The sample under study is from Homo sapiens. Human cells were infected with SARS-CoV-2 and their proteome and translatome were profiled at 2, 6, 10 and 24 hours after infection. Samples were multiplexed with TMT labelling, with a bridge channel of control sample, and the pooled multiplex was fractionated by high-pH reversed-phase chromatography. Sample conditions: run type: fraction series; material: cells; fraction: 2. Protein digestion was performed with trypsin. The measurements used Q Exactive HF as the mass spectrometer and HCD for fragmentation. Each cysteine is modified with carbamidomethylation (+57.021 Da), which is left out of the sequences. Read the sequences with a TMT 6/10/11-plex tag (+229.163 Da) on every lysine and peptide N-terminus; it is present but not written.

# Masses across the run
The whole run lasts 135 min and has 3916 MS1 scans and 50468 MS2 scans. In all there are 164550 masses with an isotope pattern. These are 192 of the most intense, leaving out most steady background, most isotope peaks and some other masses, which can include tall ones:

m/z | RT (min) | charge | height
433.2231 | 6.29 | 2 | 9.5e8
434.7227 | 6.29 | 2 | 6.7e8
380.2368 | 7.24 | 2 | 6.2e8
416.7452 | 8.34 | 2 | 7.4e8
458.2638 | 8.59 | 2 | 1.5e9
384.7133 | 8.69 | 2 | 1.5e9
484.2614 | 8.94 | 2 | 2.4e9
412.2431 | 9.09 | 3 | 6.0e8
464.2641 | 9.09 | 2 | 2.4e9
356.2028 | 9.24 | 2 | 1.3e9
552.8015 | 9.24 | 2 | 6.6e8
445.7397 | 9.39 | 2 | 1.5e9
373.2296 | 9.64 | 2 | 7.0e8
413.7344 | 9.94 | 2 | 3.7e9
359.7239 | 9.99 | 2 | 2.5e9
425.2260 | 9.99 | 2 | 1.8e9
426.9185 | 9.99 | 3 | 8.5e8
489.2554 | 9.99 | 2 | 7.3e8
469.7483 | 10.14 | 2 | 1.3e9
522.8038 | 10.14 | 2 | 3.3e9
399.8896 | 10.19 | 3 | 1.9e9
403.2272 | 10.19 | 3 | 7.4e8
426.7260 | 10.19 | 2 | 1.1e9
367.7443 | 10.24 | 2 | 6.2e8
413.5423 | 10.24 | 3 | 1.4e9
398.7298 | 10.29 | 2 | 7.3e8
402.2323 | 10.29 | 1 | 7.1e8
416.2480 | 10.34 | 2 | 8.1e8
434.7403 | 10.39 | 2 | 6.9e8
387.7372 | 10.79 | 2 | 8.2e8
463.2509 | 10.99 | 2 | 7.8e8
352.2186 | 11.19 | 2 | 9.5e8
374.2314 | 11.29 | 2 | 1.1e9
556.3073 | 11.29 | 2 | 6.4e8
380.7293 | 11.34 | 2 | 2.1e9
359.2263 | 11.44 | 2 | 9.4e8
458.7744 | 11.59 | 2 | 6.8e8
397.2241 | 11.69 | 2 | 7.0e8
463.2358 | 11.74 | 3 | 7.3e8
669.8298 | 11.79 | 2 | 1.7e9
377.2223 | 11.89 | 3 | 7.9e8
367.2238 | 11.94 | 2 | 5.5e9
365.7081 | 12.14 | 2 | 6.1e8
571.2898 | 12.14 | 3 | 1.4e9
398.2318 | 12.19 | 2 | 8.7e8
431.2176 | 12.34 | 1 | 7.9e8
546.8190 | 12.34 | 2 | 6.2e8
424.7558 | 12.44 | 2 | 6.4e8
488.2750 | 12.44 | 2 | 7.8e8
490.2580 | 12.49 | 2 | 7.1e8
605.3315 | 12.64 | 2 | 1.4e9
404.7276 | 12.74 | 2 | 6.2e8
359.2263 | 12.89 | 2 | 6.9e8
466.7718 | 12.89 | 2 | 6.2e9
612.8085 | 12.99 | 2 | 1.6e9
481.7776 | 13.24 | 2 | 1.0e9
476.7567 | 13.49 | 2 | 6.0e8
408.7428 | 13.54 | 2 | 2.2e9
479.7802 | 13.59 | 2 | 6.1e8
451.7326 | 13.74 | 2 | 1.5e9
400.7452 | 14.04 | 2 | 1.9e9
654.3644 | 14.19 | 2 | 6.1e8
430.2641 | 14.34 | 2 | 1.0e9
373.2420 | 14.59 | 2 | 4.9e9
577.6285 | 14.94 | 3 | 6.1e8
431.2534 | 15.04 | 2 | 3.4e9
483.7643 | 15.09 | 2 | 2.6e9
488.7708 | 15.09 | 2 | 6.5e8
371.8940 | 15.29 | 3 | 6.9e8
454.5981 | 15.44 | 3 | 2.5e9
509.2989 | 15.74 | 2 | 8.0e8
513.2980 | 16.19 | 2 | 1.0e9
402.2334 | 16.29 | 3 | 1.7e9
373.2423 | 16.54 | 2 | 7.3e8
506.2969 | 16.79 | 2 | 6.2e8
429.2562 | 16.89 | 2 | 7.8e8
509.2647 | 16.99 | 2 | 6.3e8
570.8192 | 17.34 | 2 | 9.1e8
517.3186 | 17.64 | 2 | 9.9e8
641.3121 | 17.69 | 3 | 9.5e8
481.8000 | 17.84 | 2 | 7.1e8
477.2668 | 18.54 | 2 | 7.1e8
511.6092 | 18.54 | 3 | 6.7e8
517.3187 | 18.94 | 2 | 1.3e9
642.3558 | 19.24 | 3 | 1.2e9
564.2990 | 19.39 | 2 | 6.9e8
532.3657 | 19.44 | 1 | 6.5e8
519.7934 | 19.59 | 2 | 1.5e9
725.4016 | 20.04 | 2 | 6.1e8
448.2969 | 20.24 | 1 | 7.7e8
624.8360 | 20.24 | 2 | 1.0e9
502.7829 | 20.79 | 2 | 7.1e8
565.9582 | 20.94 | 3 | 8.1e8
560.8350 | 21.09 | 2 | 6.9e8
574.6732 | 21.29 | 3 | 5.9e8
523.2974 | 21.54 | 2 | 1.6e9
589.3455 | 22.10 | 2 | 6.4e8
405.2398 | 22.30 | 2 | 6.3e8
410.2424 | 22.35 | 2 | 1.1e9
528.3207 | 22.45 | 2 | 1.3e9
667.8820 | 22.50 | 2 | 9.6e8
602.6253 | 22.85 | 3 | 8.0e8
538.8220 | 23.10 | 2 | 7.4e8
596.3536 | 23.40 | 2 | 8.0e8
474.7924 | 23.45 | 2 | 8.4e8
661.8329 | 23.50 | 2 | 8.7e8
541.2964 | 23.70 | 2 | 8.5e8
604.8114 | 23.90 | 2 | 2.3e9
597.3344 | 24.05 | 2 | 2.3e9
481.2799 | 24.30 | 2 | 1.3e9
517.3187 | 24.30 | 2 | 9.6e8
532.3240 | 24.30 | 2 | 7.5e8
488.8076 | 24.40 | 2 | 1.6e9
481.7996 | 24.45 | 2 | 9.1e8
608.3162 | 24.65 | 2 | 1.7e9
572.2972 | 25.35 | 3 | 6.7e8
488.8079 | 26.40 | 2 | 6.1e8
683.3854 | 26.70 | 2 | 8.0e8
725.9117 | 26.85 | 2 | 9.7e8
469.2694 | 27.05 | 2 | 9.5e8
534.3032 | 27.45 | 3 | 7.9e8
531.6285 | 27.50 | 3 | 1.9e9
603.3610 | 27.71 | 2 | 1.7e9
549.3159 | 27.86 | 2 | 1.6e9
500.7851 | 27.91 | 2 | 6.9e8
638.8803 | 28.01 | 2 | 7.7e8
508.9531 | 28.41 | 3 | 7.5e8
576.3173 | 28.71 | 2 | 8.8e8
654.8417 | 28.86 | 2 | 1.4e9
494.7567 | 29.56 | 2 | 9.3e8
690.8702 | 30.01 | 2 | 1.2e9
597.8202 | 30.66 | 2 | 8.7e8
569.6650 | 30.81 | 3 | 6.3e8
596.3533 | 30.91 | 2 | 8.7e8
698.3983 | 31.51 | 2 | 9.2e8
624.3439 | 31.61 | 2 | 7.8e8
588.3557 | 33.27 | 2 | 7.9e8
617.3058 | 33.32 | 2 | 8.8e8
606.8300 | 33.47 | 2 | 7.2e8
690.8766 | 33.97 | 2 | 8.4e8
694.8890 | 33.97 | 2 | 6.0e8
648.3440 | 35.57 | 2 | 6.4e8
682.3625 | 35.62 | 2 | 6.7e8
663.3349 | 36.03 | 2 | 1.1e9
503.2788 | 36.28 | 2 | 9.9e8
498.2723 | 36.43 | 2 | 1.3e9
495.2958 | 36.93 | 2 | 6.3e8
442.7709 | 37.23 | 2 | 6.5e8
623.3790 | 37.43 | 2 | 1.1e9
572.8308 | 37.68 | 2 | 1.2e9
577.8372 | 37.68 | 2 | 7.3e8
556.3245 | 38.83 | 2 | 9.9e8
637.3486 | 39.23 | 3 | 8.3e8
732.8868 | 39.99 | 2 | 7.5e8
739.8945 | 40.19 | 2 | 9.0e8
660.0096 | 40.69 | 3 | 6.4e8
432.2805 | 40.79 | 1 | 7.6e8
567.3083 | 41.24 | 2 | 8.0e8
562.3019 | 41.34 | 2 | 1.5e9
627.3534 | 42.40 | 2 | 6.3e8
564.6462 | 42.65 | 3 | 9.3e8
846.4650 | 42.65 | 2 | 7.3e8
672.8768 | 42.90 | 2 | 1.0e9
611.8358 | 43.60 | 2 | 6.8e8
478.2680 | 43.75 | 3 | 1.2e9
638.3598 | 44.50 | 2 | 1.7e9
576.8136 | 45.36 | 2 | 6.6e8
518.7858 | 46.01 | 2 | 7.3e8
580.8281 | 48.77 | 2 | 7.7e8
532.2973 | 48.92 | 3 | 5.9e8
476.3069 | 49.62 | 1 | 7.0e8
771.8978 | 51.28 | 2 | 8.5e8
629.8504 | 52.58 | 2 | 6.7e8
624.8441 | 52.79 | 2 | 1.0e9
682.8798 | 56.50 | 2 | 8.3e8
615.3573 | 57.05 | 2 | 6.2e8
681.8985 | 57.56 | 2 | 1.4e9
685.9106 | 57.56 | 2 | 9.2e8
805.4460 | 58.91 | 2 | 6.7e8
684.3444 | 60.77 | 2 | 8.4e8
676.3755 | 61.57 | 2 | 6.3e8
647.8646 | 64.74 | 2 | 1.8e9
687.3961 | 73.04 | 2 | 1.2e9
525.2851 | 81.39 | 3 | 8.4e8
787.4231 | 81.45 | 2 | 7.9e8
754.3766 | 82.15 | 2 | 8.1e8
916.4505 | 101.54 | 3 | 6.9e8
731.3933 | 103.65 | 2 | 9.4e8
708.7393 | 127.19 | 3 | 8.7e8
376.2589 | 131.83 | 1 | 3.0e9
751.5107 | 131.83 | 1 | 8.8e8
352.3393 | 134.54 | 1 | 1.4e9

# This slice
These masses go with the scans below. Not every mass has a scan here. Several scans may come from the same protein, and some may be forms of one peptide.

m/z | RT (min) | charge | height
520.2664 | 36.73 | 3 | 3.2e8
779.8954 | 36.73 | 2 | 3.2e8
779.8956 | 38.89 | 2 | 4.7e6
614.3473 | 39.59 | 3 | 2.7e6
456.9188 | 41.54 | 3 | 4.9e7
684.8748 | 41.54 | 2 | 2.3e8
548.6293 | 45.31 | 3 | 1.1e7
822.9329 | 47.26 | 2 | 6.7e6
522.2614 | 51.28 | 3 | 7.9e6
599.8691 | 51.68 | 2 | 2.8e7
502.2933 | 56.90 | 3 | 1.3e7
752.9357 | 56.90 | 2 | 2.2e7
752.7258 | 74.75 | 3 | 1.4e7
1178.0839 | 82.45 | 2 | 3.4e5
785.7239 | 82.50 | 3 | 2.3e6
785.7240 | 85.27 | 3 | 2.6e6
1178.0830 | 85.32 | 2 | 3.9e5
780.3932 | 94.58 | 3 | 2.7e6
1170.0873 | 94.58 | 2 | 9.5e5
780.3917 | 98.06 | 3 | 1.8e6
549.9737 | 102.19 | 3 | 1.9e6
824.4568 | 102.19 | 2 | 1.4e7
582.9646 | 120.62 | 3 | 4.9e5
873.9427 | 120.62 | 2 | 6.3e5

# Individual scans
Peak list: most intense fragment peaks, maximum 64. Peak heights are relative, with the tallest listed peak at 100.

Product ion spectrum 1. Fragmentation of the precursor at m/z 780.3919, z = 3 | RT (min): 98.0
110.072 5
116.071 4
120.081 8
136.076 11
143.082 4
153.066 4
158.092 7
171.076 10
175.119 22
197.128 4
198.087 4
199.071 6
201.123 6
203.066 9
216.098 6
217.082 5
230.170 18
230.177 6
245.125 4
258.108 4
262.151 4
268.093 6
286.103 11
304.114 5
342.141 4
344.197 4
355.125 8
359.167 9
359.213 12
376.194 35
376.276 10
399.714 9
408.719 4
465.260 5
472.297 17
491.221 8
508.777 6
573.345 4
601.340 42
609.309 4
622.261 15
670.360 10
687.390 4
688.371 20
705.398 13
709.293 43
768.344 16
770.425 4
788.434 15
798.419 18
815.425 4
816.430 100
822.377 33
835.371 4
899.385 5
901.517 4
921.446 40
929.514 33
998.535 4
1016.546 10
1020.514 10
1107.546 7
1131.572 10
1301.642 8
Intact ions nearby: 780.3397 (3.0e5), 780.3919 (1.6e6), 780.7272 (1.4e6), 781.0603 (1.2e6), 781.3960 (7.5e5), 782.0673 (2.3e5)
Assignments: 175.119 y(1) +R | 262.151 y(2) +S | 376.194 y(3) +N | 491.221 y(4) +D | 622.261 y(5) +M | 709.293 y(6) +S | 822.377 y(7) +L | 921.446 y(8) +V | 1020.514 y(9) +V | 1107.546 y(10) +S | 359.213 b(1) +E | 472.297 b(2) +L | 601.340 b(3) +Q(+0.98) | 688.371 b(4) +S | 816.430 b(5) +Q | 929.514 b(6) +I | 1016.546 b(7) +S | 1131.572 b(8) +D | 158.092 y(1)-NH3 | 245.125 y(2)-NH3 | 359.167 y(3)-NH3 | 670.360 b(4)-H2O | 798.419 b(5)-H2O | 998.535 b(7)-H2O | 1301.642 b(10)-H2O | 573.345 a(3) | 788.434 a(5) | 901.517 a(6) | 198.087 internal SQ-H2O | 199.071 internal Q(+0.98)S-H2O | 201.123 internal IS | 203.066 internal SD | 216.098 internal SQ | 217.082 internal Q(+0.98)S | 286.103 internal SDT-H2O | 304.114 internal SDT | 230.170 whole tag
Candidate peptides:
#1 ELQ(+0.98)SQISDTSVVLSMDNSR, confident

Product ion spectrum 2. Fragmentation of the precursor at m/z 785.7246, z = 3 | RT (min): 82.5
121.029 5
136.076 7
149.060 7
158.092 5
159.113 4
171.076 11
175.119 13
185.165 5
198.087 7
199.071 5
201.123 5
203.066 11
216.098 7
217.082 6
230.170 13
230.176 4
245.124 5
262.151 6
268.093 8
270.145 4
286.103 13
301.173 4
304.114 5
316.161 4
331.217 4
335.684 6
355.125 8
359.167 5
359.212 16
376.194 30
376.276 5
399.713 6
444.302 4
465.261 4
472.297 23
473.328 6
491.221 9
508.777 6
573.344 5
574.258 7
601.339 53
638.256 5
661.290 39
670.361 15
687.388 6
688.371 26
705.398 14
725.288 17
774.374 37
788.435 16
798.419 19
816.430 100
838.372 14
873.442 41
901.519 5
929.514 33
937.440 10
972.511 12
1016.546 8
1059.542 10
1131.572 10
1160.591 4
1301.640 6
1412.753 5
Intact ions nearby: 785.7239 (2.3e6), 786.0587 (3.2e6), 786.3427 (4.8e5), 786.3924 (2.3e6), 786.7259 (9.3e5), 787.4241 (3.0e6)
Compared with scan 1, this peptide measures about 16.00 Da heavier. The peaks in common include scan 1's b(5), b(6), b(7), b(8), y(1), y(2), y(3) and y(4). Moved by the same mass: that scan's y(5) to 638.256, y(6) to 725.288, y(7) to 838.372, y(8) to 937.440.
Assignments: 175.119 y(1) +R | 262.151 y(2) +S | 376.194 y(3) +N | 491.221 y(4) +D | 638.256 y(5) +M(+15.99) | 725.288 y(6) +S | 838.372 y(7) +L | 937.440 y(8) +V | 359.212 b(1) +E | 472.297 b(2) +L | 601.339 b(3) +Q(+0.98) | 688.371 b(4) +S | 816.430 b(5) +Q | 929.514 b(6) +I | 1016.546 b(7) +S | 1131.572 b(8) +D | 158.092 y(1)-NH3 | 245.124 y(2)-NH3 | 359.167 y(3)-NH3 | 574.258 y(5)-CH4SO | 661.290 y(6)-CH4SO | 774.374 y(7)-CH4SO | 873.442 y(8)-CH4SO | 972.511 y(9)-CH4SO | 1059.542 y(10)-CH4SO | 1160.591 y(11)-CH4SO | 670.361 b(4)-H2O | 798.419 b(5)-H2O | 1301.640 b(10)-H2O | 331.217 a(1) | 444.302 a(2) | 573.344 a(3) | 788.435 a(5) | 901.519 a(6) | 198.087 internal SQ-H2O | 199.071 internal Q(+0.98)S-H2O | 201.123 internal IS | 203.066 internal SD | 216.098 internal SQ | 217.082 internal Q(+0.98)S | 286.103 internal SDT-H2O | 304.114 internal SDT | 230.170 whole tag
Candidate peptides:
#1 ELQ(+0.98)SQISDTSVVLSM(+15.99)DNSR, confident

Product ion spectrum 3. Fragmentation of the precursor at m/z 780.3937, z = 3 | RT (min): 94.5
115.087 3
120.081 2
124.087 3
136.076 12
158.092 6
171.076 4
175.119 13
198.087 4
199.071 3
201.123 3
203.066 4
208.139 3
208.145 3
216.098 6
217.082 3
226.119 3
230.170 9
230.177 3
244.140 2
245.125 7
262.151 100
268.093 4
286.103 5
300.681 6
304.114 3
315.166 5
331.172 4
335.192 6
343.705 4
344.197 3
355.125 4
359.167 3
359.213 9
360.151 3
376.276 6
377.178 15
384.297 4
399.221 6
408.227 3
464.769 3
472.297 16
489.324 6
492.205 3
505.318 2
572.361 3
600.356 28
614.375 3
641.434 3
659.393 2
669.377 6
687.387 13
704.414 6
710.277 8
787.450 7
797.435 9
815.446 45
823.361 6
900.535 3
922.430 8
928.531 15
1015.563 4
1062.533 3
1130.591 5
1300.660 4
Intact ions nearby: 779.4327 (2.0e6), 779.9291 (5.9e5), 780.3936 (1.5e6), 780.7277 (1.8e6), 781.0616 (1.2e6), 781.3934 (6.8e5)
Same precursor as scan 1, but 4 min earlier. A modification may sit on another residue here, which would move the fragments between the two sites. Recurring here: scan 1's b(1), b(2), y(1) and y(2).
Assignments: 175.119 y(1) +R | 262.151 y(2) +S | 377.178 y(3) +N(+0.98) | 492.205 y(4) +D | 710.277 y(6) +SM | 823.361 y(7) +L | 922.430 y(8) +V | 359.213 b(1) +E | 472.297 b(2) +L | 600.356 b(3) +Q | 687.387 b(4) +S | 815.446 b(5) +Q | 928.531 b(6) +I | 1015.563 b(7) +S | 1130.591 b(8) +D | 158.092 y(1)-NH3 | 244.140 y(2)-H2O | 245.125 y(2)-NH3 | 359.167 y(3)-H2O | 360.151 y(3)-NH3 | 669.377 b(4)-H2O | 797.435 b(5)-H2O | 1300.660 b(10)-H2O | 572.361 a(3) | 659.393 a(4) | 787.450 a(5) | 900.535 a(6) | 198.087 internal QS-H2O | 199.071 internal DT-H2O | 201.123 internal IS | 203.066 internal SD | 216.098 internal QS | 217.082 internal DT | 286.103 internal SDT-H2O | 304.114 internal SDT | 230.170 whole tag
Candidate peptides:
#1 ELQSQISDTSVVLSMDN(+0.98)SR, confident

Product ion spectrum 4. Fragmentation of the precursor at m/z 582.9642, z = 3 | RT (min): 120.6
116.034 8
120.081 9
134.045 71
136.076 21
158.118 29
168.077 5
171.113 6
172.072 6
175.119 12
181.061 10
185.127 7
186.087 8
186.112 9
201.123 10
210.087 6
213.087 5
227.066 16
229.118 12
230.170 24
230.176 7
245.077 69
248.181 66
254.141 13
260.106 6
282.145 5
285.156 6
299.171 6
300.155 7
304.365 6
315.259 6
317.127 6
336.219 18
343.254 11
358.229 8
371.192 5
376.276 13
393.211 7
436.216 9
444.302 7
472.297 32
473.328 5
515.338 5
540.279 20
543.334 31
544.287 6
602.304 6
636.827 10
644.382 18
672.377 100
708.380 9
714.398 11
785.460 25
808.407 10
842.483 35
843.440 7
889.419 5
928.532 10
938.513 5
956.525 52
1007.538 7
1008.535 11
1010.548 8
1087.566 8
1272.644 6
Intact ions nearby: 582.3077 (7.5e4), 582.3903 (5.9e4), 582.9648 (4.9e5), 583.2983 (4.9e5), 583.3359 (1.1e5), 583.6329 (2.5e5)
Assignments: 134.045 y(1) +D | 343.254 b(1) +L | 472.297 b(2) +E | 543.334 b(3) +A | 672.377 b(4) +E | 785.460 b(5) +L | 842.483 b(6) +G | 956.525 b(7) +N | 1087.566 b(8) +M | 1272.644 b(10) +QG | 116.034 y(1)-H2O | 245.077 y(2)-H2O | 938.513 b(7)-H2O | 315.259 a(1) | 444.302 a(2) | 515.338 a(3) | 644.382 a(4) | 928.532 a(7) | 171.113 internal LG | 172.072 internal GN | 186.087 internal QG | 201.123 internal VE-CO | 229.118 internal VE | 260.106 internal MQ | 282.145 internal ELG-H2O | 285.156 internal LGN | 299.171 internal QGL | 300.155 internal ELG | 317.127 internal MQG | 371.192 internal AELG | 230.170 whole tag
Candidate peptides:
#1 LEAELGNMQGLVED, confident

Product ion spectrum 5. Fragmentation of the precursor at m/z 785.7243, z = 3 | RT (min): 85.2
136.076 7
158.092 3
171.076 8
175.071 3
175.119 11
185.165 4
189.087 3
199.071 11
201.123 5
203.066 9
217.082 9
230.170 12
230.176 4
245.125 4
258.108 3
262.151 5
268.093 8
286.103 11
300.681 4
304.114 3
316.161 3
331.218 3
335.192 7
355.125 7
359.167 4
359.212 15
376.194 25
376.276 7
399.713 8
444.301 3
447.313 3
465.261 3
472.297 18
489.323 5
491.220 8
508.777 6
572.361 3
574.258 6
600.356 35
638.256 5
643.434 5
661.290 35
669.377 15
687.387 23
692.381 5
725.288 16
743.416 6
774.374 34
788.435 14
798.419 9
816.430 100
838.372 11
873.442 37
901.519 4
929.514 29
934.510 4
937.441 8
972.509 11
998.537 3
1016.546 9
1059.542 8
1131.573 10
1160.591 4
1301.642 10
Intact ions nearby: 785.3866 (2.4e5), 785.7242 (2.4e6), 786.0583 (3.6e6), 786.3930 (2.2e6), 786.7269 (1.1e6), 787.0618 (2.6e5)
Same precursor as scan 2, but 3 min later. A modification may sit on another residue here, which would move the fragments between the two sites. Shared peaks include that scan's y(1), y(2), y(3), y(4), y(5), y(6), y(7) and y(8).
Assignments: 175.119 y(1) +R | 262.151 y(2) +S | 376.194 y(3) +N | 491.220 y(4) +D | 638.256 y(5) +M(+15.99) | 725.288 y(6) +S | 838.372 y(7) +L | 937.441 y(8) +V | 359.212 b(1) +E | 472.297 b(2) +L | 600.356 b(3) +Q | 687.387 b(4) +S | 816.430 b(5) +Q(+0.98) | 929.514 b(6) +I | 1016.546 b(7) +S | 1131.573 b(8) +D | 158.092 y(1)-NH3 | 245.125 y(2)-NH3 | 359.167 y(3)-NH3 | 574.258 y(5)-CH4SO | 661.290 y(6)-CH4SO | 774.374 y(7)-CH4SO | 873.442 y(8)-CH4SO | 972.509 y(9)-CH4SO | 1059.542 y(10)-CH4SO | 1160.591 y(11)-CH4SO | 669.377 b(4)-H2O | 798.419 b(5)-H2O | 998.537 b(7)-H2O | 1301.642 b(10)-H2O | 331.218 a(1) | 444.301 a(2) | 572.361 a(3) | 788.435 a(5) | 901.519 a(6) | 171.076 internal TS-H2O | 175.071 internal SD-CO | 189.087 internal TS | 199.071 internal SQ(+0.98)-H2O | 201.123 internal IS | 203.066 internal SD | 217.082 internal SQ(+0.98) | 286.103 internal SDT-H2O | 304.114 internal SDT | 230.170 whole tag
Candidate peptides:
#1 ELQSQ(+0.98)ISDTSVVLSM(+15.99)DNSR, confident

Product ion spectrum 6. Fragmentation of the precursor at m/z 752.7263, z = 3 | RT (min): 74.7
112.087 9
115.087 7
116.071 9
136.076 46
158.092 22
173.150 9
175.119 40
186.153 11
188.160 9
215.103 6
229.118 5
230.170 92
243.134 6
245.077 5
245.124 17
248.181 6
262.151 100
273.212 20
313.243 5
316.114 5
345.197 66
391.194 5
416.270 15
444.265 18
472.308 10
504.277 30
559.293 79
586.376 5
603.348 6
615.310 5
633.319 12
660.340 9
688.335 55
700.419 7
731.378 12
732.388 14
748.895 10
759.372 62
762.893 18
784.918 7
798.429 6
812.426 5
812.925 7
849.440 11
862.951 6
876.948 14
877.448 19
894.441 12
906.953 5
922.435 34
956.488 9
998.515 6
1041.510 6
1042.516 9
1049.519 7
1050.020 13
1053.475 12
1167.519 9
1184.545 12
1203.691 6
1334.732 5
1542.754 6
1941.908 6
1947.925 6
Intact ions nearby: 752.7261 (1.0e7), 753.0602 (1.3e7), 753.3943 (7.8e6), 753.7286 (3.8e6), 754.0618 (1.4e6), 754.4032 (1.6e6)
Assignments: 175.119 y(1) +R | 262.151 y(2) +S | 391.194 y(3) +E | 504.277 y(4) +L | 633.319 y(5) +E | 732.388 y(6) +V | 1203.691 y(8) +NK | 1334.732 y(9) +M | 784.918 y(11)²⁺ +AY | 849.440 y(12)²⁺ +E | 906.953 y(13)²⁺ +D | 956.488 y(14)²⁺ +V | 345.197 b(1) +D | 444.265 b(2) +V | 559.293 b(3) +D | 688.335 b(4) +E | 759.372 b(5) +A | 922.435 b(6) +Y | 1053.475 b(7) +M | 1167.519 b(8) +N | 762.893 b(9)²⁺ +K | 812.426 b(10)²⁺ +V | 876.948 b(11)²⁺ +E | 158.092 y(1)-NH3 | 245.124 y(2)-NH3 | 615.310 y(5)-H2O | 416.270 a(2) | 660.340 a(4) | 731.378 a(5) | 894.441 a(6) | 215.103 internal VD | 229.118 internal VE | 243.134 internal EL | 245.077 internal DE | 316.114 internal DEA | 472.308 internal NK | 586.376 internal KVE | 603.348 internal MNK | 700.419 internal NKVE | 112.087 imm. R-NH3 | 136.076 imm. Y | 230.170 whole tag | 812.925 b(10)²⁺ M+1 | 877.448 b(11)²⁺ M+1
Candidate peptides:
#1 DVDEAYMNKVELESR, confident

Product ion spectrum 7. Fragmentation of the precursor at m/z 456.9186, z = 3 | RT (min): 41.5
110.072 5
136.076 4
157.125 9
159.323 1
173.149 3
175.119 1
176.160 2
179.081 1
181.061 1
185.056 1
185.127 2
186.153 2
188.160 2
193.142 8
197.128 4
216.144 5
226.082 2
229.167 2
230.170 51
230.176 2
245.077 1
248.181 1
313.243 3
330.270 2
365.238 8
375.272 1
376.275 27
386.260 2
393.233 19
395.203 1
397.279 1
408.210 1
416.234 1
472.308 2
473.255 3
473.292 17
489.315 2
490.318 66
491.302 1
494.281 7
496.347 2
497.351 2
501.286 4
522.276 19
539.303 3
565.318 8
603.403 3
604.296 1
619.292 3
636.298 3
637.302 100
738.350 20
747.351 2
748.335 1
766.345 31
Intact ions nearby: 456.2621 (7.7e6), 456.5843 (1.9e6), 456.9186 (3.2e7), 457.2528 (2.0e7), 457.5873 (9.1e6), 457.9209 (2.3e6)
Assignments: 376.275 y(1) +K | 490.318 y(2) +N | 603.403 y(3) +I | 393.233 b(1) +Y | 522.276 b(2) +E | 637.302 b(3) +D | 766.345 b(4) +E | 472.308 y(2)-H2O | 473.292 y(2)-NH3 | 619.292 b(3)-H2O | 748.335 b(4)-H2O | 365.238 a(1) | 494.281 a(2) | 738.350 a(4) | 245.077 internal ED | 136.076 imm. Y | 230.170 whole tag
Candidate peptides:
#1 YEDEINK, confident

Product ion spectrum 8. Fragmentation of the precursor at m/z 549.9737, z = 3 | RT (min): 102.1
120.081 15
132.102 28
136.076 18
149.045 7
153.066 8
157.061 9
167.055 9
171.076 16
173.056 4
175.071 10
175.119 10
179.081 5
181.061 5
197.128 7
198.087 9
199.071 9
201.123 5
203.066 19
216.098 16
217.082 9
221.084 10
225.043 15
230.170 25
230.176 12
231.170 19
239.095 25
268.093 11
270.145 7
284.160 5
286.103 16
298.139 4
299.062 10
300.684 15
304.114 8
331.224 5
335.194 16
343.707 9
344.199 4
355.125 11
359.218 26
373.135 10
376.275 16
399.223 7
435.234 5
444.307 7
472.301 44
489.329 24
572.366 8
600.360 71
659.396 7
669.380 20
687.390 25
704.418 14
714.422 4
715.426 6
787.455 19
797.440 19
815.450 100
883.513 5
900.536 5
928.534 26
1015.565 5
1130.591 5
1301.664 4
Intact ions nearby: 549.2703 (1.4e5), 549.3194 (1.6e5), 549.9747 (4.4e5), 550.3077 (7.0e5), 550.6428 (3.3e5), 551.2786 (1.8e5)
Compared with scan 3, this peptide measures about 691.26 Da lighter. Recurring here: that scan's b(1), b(2), b(3), b(4), b(5), b(6), b(7) and b(8). Moved by the same mass: that scan's y(7) to 132.102 (y(1) here), y(8) to 231.170 (y(2) here).
Assignments: 132.102 y(1) +L | 231.170 y(2) +V | 359.218 b(1) +E | 472.301 b(2) +L | 600.360 b(3) +Q | 687.390 b(4) +S | 815.450 b(5) +Q | 928.534 b(6) +I | 1015.565 b(7) +S | 1130.591 b(8) +D | 669.380 b(4)-H2O | 797.440 b(5)-H2O | 1301.664 b(10)-NH3 | 331.224 a(1) | 444.307 a(2) | 572.366 a(3) | 659.396 a(4) | 787.455 a(5) | 900.536 a(6) | 175.071 internal SD-CO | 198.087 internal QS-H2O | 199.071 internal DT-H2O | 201.123 internal IS | 203.066 internal SD | 216.098 internal QS | 217.082 internal DT | 286.103 internal SDT-H2O | 304.114 internal SDT | 230.170 whole tag
Candidate peptides:
#1 ELQSQISDTSVVL, confident

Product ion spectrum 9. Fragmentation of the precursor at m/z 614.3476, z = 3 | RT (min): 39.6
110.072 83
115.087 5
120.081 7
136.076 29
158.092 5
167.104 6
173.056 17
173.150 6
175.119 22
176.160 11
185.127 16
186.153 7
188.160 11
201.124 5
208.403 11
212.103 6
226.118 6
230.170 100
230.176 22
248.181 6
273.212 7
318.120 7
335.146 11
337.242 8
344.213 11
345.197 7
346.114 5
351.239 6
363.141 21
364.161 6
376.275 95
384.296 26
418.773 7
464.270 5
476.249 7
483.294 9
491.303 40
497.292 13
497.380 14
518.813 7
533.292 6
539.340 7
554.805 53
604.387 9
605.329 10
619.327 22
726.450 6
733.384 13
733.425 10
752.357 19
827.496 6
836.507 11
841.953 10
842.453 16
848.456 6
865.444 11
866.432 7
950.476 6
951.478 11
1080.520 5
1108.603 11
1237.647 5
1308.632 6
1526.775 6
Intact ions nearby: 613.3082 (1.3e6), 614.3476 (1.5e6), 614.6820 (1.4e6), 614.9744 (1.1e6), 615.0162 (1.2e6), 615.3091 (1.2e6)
Assignments: 376.275 y(1) +K | 491.303 y(2) +N(+0.98) | 604.387 y(3) +I | 733.425 y(4) +E | 848.456 y(5) +D | 344.213 b(1) +N | 351.239 b(2)²⁺ +K | 497.292 b(4)²⁺ +YE | 1108.603 b(5) +D | 554.805 b(5)²⁺ | 1237.647 b(6) +E | 619.327 b(6)²⁺ | 733.384 b(8)²⁺ +IN(+0.98) | 136.076 imm. Y | 230.170 whole tag
Candidate peptides:
#1 NKYEDEIN(+0.98)K, confident

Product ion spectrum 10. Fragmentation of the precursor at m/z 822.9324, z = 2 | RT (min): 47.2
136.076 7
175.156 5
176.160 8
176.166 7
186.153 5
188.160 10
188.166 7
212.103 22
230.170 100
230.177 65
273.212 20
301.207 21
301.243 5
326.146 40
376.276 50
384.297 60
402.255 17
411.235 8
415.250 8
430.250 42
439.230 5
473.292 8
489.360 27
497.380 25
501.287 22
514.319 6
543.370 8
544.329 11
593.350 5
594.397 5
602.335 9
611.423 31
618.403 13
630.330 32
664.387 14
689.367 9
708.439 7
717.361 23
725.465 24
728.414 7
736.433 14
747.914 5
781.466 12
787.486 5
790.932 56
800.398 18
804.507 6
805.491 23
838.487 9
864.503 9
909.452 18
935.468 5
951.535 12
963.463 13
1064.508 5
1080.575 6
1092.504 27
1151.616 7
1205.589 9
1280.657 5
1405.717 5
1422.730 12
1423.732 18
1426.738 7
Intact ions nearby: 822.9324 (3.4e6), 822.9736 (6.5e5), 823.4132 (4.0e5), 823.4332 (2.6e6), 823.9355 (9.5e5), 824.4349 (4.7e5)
Assignments: 376.276 y(1) +K | 489.360 y(2) +I | 618.403 y(3) +Q(+0.98) | 781.466 y(4) +Y | 301.207 b(1) +A | 430.250 b(2) +E | 501.287 b(3) +A | 630.330 b(4) +E | 717.361 b(5) +S | 864.503 y(5)-CH4SO | 951.535 y(6)-CH4SO | 1080.575 y(7)-CH4SO | 1151.616 y(8)-CH4SO | 1280.657 y(9)-CH4SO | 800.398 b(6)-CH4SO | 963.463 b(7)-CH4SO | 1092.504 b(8)-CH4SO | 1205.589 b(9)-CH4SO | 273.212 a(1) | 402.255 a(2) | 473.292 a(3) | 602.335 a(4) | 689.367 a(5) | 790.932 precursor-CH4SO²⁺ | 136.076 imm. Y | 230.170 whole tag
Candidate peptides:
#1 AEAESM(+15.99)YQ(+0.98)IK, confident

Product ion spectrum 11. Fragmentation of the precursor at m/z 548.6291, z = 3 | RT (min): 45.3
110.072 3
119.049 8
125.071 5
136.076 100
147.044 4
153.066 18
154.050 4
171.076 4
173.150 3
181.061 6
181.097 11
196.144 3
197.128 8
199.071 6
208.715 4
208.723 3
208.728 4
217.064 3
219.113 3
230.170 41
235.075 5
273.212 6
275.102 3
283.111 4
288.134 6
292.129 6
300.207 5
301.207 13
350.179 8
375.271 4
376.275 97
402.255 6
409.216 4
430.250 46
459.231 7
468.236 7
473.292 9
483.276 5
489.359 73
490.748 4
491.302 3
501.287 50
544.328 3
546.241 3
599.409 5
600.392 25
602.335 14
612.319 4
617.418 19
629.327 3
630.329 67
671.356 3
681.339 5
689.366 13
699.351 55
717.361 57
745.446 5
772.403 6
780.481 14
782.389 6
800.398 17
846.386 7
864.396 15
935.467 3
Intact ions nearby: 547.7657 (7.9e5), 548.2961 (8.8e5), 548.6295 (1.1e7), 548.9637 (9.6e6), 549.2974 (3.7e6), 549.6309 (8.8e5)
Against scan 10, the neutral mass is about 0.98 Da lighter. The peaks in common include scan 10's b(1), b(2), b(3), b(4), b(5), y(1) and y(2). Moved by the same mass: scan 10's y(3) to 617.418, y(4) to 780.481.
Assignments: 376.275 y(1) +K | 489.359 y(2) +I | 617.418 y(3) +Q | 780.481 y(4) +Y | 301.207 b(1) +A | 430.250 b(2) +E | 501.287 b(3) +A | 630.329 b(4) +E | 717.361 b(5) +S | 864.396 b(6) +M(+15.99) | 599.409 y(3)-H2O | 600.392 y(3)-NH3 | 483.276 b(3)-H2O | 612.319 b(4)-H2O | 699.351 b(5)-H2O | 800.398 b(6)-CH4SO | 846.386 b(6)-H2O | 273.212 a(1) | 402.255 a(2) | 473.292 a(3) | 602.335 a(4) | 689.366 a(5) | 217.064 internal SM(+15.99)-H2O | 235.075 internal SM(+15.99) | 292.129 internal YQ | 136.076 imm. Y | 230.170 whole tag
Candidate peptides:
#1 AEAESM(+15.99)YQIK, confident

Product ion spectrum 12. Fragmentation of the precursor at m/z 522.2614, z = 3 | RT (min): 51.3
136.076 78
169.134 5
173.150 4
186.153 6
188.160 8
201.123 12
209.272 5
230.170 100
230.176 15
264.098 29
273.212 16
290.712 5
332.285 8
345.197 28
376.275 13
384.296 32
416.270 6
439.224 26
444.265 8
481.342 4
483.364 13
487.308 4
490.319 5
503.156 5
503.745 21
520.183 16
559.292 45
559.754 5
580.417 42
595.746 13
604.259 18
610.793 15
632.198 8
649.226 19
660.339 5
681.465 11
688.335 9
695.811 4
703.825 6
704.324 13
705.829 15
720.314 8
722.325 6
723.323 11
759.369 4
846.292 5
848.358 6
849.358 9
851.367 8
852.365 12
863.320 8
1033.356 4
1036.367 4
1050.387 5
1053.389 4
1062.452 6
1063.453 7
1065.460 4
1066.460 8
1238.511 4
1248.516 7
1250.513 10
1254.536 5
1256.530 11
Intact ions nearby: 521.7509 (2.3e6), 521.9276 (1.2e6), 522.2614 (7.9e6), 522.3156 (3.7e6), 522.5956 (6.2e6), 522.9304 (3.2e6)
Assignments: no ion series assigned
Candidate peptides: no peptide assigned

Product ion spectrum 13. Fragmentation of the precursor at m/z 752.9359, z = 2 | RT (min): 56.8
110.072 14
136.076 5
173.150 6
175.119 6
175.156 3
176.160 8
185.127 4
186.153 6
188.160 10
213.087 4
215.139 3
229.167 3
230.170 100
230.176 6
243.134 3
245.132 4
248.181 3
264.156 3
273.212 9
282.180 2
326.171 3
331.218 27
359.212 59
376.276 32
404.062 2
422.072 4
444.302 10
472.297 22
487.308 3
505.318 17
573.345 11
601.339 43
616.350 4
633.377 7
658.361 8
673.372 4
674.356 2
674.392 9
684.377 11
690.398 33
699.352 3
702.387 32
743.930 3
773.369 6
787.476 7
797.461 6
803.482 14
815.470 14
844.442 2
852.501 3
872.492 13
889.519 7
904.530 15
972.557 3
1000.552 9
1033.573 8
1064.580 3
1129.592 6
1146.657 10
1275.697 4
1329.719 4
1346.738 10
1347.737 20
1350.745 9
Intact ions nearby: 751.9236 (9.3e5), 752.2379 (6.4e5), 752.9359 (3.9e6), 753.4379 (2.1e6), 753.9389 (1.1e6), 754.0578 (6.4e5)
Assignments: 376.276 y(1) +K | 505.318 y(2) +E | 633.377 y(3) +Q | 690.398 y(4) +G | 803.482 y(5) +L | 904.530 y(6) +T | 1033.573 y(7) +E | 1146.657 y(8) +L | 359.212 b(1) +Q(+0.98) | 472.297 b(2) +L | 601.339 b(3) +E | 702.387 b(4) +T | 815.470 b(5) +L | 872.492 b(6) +G | 1000.552 b(7) +Q | 1129.592 b(8) +E | 487.308 y(2)-H2O | 616.350 y(3)-NH3 | 673.372 y(4)-NH3 | 684.377 b(4)-H2O | 797.461 b(5)-H2O | 331.218 a(1) | 444.302 a(2) | 573.345 a(3) | 674.392 a(4) | 787.476 a(5) | 972.557 a(7) | 743.930 precursor-H2O²⁺ | 215.139 internal TL | 243.134 internal LE | 230.170 whole tag
Candidate peptides:
#1 Q(+0.98)LETLGQEK, confident

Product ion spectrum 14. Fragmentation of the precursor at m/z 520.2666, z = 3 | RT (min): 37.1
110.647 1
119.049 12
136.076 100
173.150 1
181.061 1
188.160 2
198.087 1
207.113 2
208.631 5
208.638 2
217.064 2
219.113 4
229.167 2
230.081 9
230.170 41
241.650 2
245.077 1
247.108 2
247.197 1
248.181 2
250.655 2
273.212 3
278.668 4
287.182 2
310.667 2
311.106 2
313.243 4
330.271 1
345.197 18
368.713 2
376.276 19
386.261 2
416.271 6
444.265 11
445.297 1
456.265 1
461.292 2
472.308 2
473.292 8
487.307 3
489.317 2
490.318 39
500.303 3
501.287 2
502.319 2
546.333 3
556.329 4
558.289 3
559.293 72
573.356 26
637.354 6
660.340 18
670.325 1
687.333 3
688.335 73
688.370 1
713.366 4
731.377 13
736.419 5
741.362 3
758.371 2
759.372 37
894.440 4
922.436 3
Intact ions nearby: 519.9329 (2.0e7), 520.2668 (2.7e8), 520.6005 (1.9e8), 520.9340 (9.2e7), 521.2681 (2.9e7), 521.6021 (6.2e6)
Relative to scan 6, the neutral mass is about 697.38 Da lighter. Shared peaks include that scan's b(1), b(2), b(3), b(4), b(5) and b(6). Shifted by that mass: that scan's y(9) to 637.354 (y(3) here).
Assignments: 376.276 y(1) +K | 490.318 y(2) +N | 637.354 y(3) +M(+15.99) | 345.197 b(1) +D | 444.265 b(2) +V | 559.293 b(3) +D | 688.335 b(4) +E | 759.372 b(5) +A | 922.436 b(6) +Y | 472.308 y(2)-H2O | 473.292 y(2)-NH3 | 573.356 y(3)-CH4SO | 310.667 y(3)-NH3²⁺ | 736.419 y(4)-CH4SO | 670.325 b(4)-H2O | 741.362 b(5)-H2O | 416.271 a(2) | 660.340 a(4) | 731.377 a(5) | 894.440 a(6) | 245.077 internal DE | 311.106 internal YM(+15.99) | 136.076 imm. Y | 230.170 whole tag
Candidate peptides:
#1 DVDEAYM(+15.99)NK, confident

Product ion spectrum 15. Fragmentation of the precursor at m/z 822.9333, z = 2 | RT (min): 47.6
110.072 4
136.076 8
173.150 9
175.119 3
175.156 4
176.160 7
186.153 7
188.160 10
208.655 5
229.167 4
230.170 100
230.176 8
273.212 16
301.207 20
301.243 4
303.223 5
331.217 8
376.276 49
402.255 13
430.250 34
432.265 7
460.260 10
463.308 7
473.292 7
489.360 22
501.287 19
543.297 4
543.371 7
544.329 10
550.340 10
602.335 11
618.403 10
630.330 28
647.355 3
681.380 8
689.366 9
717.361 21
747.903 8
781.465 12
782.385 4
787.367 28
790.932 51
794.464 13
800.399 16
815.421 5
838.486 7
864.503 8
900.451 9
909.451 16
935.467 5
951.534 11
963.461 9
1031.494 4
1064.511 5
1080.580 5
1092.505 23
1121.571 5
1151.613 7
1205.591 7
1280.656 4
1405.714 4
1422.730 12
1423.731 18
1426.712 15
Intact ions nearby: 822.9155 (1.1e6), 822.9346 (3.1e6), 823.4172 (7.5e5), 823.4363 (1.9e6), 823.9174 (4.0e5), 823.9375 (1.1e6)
The same precursor as scan 10 and at about the same time. Shared peaks include scan 10's b(2), b(3), b(4), b(5), y(1), y(2), y(3) and y(4).
Assignments: 376.276 y(1) +K | 489.360 y(2) +I | 618.403 y(3) +Q(+0.98) | 781.465 y(4) +Y | 301.207 b(1) +A | 430.250 b(2) +E | 501.287 b(3) +A | 630.330 b(4) +E | 717.361 b(5) +S | 864.503 y(5)-CH4SO | 951.534 y(6)-CH4SO | 1080.580 y(7)-CH4SO | 1151.613 y(8)-CH4SO | 1280.656 y(9)-CH4SO | 800.399 b(6)-CH4SO | 963.461 b(7)-CH4SO | 1092.505 b(8)-CH4SO | 1205.591 b(9)-CH4SO | 273.212 a(1) | 402.255 a(2) | 473.292 a(3) | 602.335 a(4) | 689.366 a(5) | 790.932 precursor-CH4SO²⁺ | 136.076 imm. Y | 230.170 whole tag
Candidate peptides:
#1 AEAESM(+15.99)YQ(+0.98)IK, confident

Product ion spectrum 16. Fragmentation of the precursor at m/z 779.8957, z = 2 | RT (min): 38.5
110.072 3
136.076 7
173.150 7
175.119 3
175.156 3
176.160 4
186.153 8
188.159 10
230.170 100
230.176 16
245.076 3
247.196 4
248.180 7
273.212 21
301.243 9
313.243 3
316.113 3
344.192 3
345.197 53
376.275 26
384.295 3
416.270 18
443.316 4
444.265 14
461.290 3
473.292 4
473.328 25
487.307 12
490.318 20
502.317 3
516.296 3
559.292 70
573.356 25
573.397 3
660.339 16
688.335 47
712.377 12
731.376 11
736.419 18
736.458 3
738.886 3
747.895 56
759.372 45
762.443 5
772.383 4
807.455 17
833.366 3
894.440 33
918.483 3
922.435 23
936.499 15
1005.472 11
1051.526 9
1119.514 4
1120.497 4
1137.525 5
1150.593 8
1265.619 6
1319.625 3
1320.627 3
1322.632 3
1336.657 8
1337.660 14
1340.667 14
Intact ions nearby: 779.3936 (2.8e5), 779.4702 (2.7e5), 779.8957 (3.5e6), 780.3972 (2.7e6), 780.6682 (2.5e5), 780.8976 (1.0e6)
Same neutral mass as scan 14, at another charge. The peaks in common include scan 14's b(1), b(2), b(3), b(4), b(5), b(6), y(1) and y(2).
Assignments: 376.275 y(1) +K | 490.318 y(2) +N | 345.197 b(1) +D | 444.265 b(2) +V | 559.292 b(3) +D | 688.335 b(4) +E | 759.372 b(5) +A | 922.435 b(6) +Y | 473.292 y(2)-NH3 | 573.356 y(3)-CH4SO | 736.419 y(4)-CH4SO | 807.455 y(5)-CH4SO | 936.499 y(6)-CH4SO | 1051.526 y(7)-CH4SO | 1150.593 y(8)-CH4SO | 1005.472 b(7)-CH4SO | 1119.514 b(8)-CH4SO | 416.270 a(2) | 660.339 a(4) | 731.376 a(5) | 894.440 a(6) | 747.895 precursor-CH4SO²⁺ | 316.113 internal DEA | 136.076 imm. Y | 230.170 whole tag
Candidate peptides:
#1 DVDEAYM(+15.99)NK, confident

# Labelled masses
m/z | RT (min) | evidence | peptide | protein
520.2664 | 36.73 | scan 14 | DVDEAYM(+15.99)NK | KRT8 (or a close relative)
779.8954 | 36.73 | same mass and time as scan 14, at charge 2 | DVDEAYM(+15.99)NK | KRT8 (or a close relative)
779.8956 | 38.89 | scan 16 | DVDEAYM(+15.99)NK | KRT8 (or a close relative)
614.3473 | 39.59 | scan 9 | NKYEDEIN(+0.98)K | KRT8 (or a close relative)
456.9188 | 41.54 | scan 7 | YEDEINK | KRT8 (or a close relative)
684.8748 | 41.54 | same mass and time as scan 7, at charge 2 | YEDEINK | KRT8 (or a close relative)
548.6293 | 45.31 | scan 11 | AEAESM(+15.99)YQIK | KRT8 (or a close relative)
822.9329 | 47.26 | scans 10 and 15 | AEAESM(+15.99)YQ(+0.98)IK | KRT8 (or a close relative)
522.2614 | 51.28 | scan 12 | unknown | -
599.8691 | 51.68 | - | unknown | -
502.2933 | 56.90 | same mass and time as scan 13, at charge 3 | Q(+0.98)LETLGQEK | KRT8 (or a close relative)
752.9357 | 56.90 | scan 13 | Q(+0.98)LETLGQEK | KRT8 (or a close relative)
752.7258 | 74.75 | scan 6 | DVDEAYMNKVELESR | KRT8 (or a close relative)
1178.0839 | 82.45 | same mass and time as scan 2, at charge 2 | ELQ(+0.98)SQISDTSVVLSM(+15.99)DNSR | KRT8 (or a close relative)
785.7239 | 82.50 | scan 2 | ELQ(+0.98)SQISDTSVVLSM(+15.99)DNSR | KRT8 (or a close relative)
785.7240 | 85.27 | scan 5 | ELQSQ(+0.98)ISDTSVVLSM(+15.99)DNSR | KRT8 (or a close relative)
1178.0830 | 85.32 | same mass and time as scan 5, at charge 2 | ELQSQ(+0.98)ISDTSVVLSM(+15.99)DNSR | KRT8 (or a close relative)
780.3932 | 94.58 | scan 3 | ELQSQISDTSVVLSMDN(+0.98)SR | KRT8 (or a close relative)
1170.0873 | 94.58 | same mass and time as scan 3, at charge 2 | ELQSQISDTSVVLSMDN(+0.98)SR | KRT8 (or a close relative)
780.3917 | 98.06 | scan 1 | ELQ(+0.98)SQISDTSVVLSMDNSR | KRT8 (or a close relative)
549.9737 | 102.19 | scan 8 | ELQSQISDTSVVL | KRT8 (or a close relative)
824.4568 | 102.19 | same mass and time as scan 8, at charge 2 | ELQSQISDTSVVL | KRT8 (or a close relative)
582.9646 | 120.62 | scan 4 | LEAELGNMQGLVED | KRT8 (or a close relative)
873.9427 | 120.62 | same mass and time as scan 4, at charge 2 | LEAELGNMQGLVED | KRT8 (or a close relative)

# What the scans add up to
- Scans 1, 2, 3, 4, 5, 6, 7, 8, 9, 10, 11, 13, 14, 15 and 16: 9 peptides of Keratin, type II cytoskeletal 8 (KRT8, P05787). These scans cover residues 150-158, 161-174, 177-185, 199-213, 234-252 and 276-285 of its 483 residues. 4 of the peptides could also come from a close relative.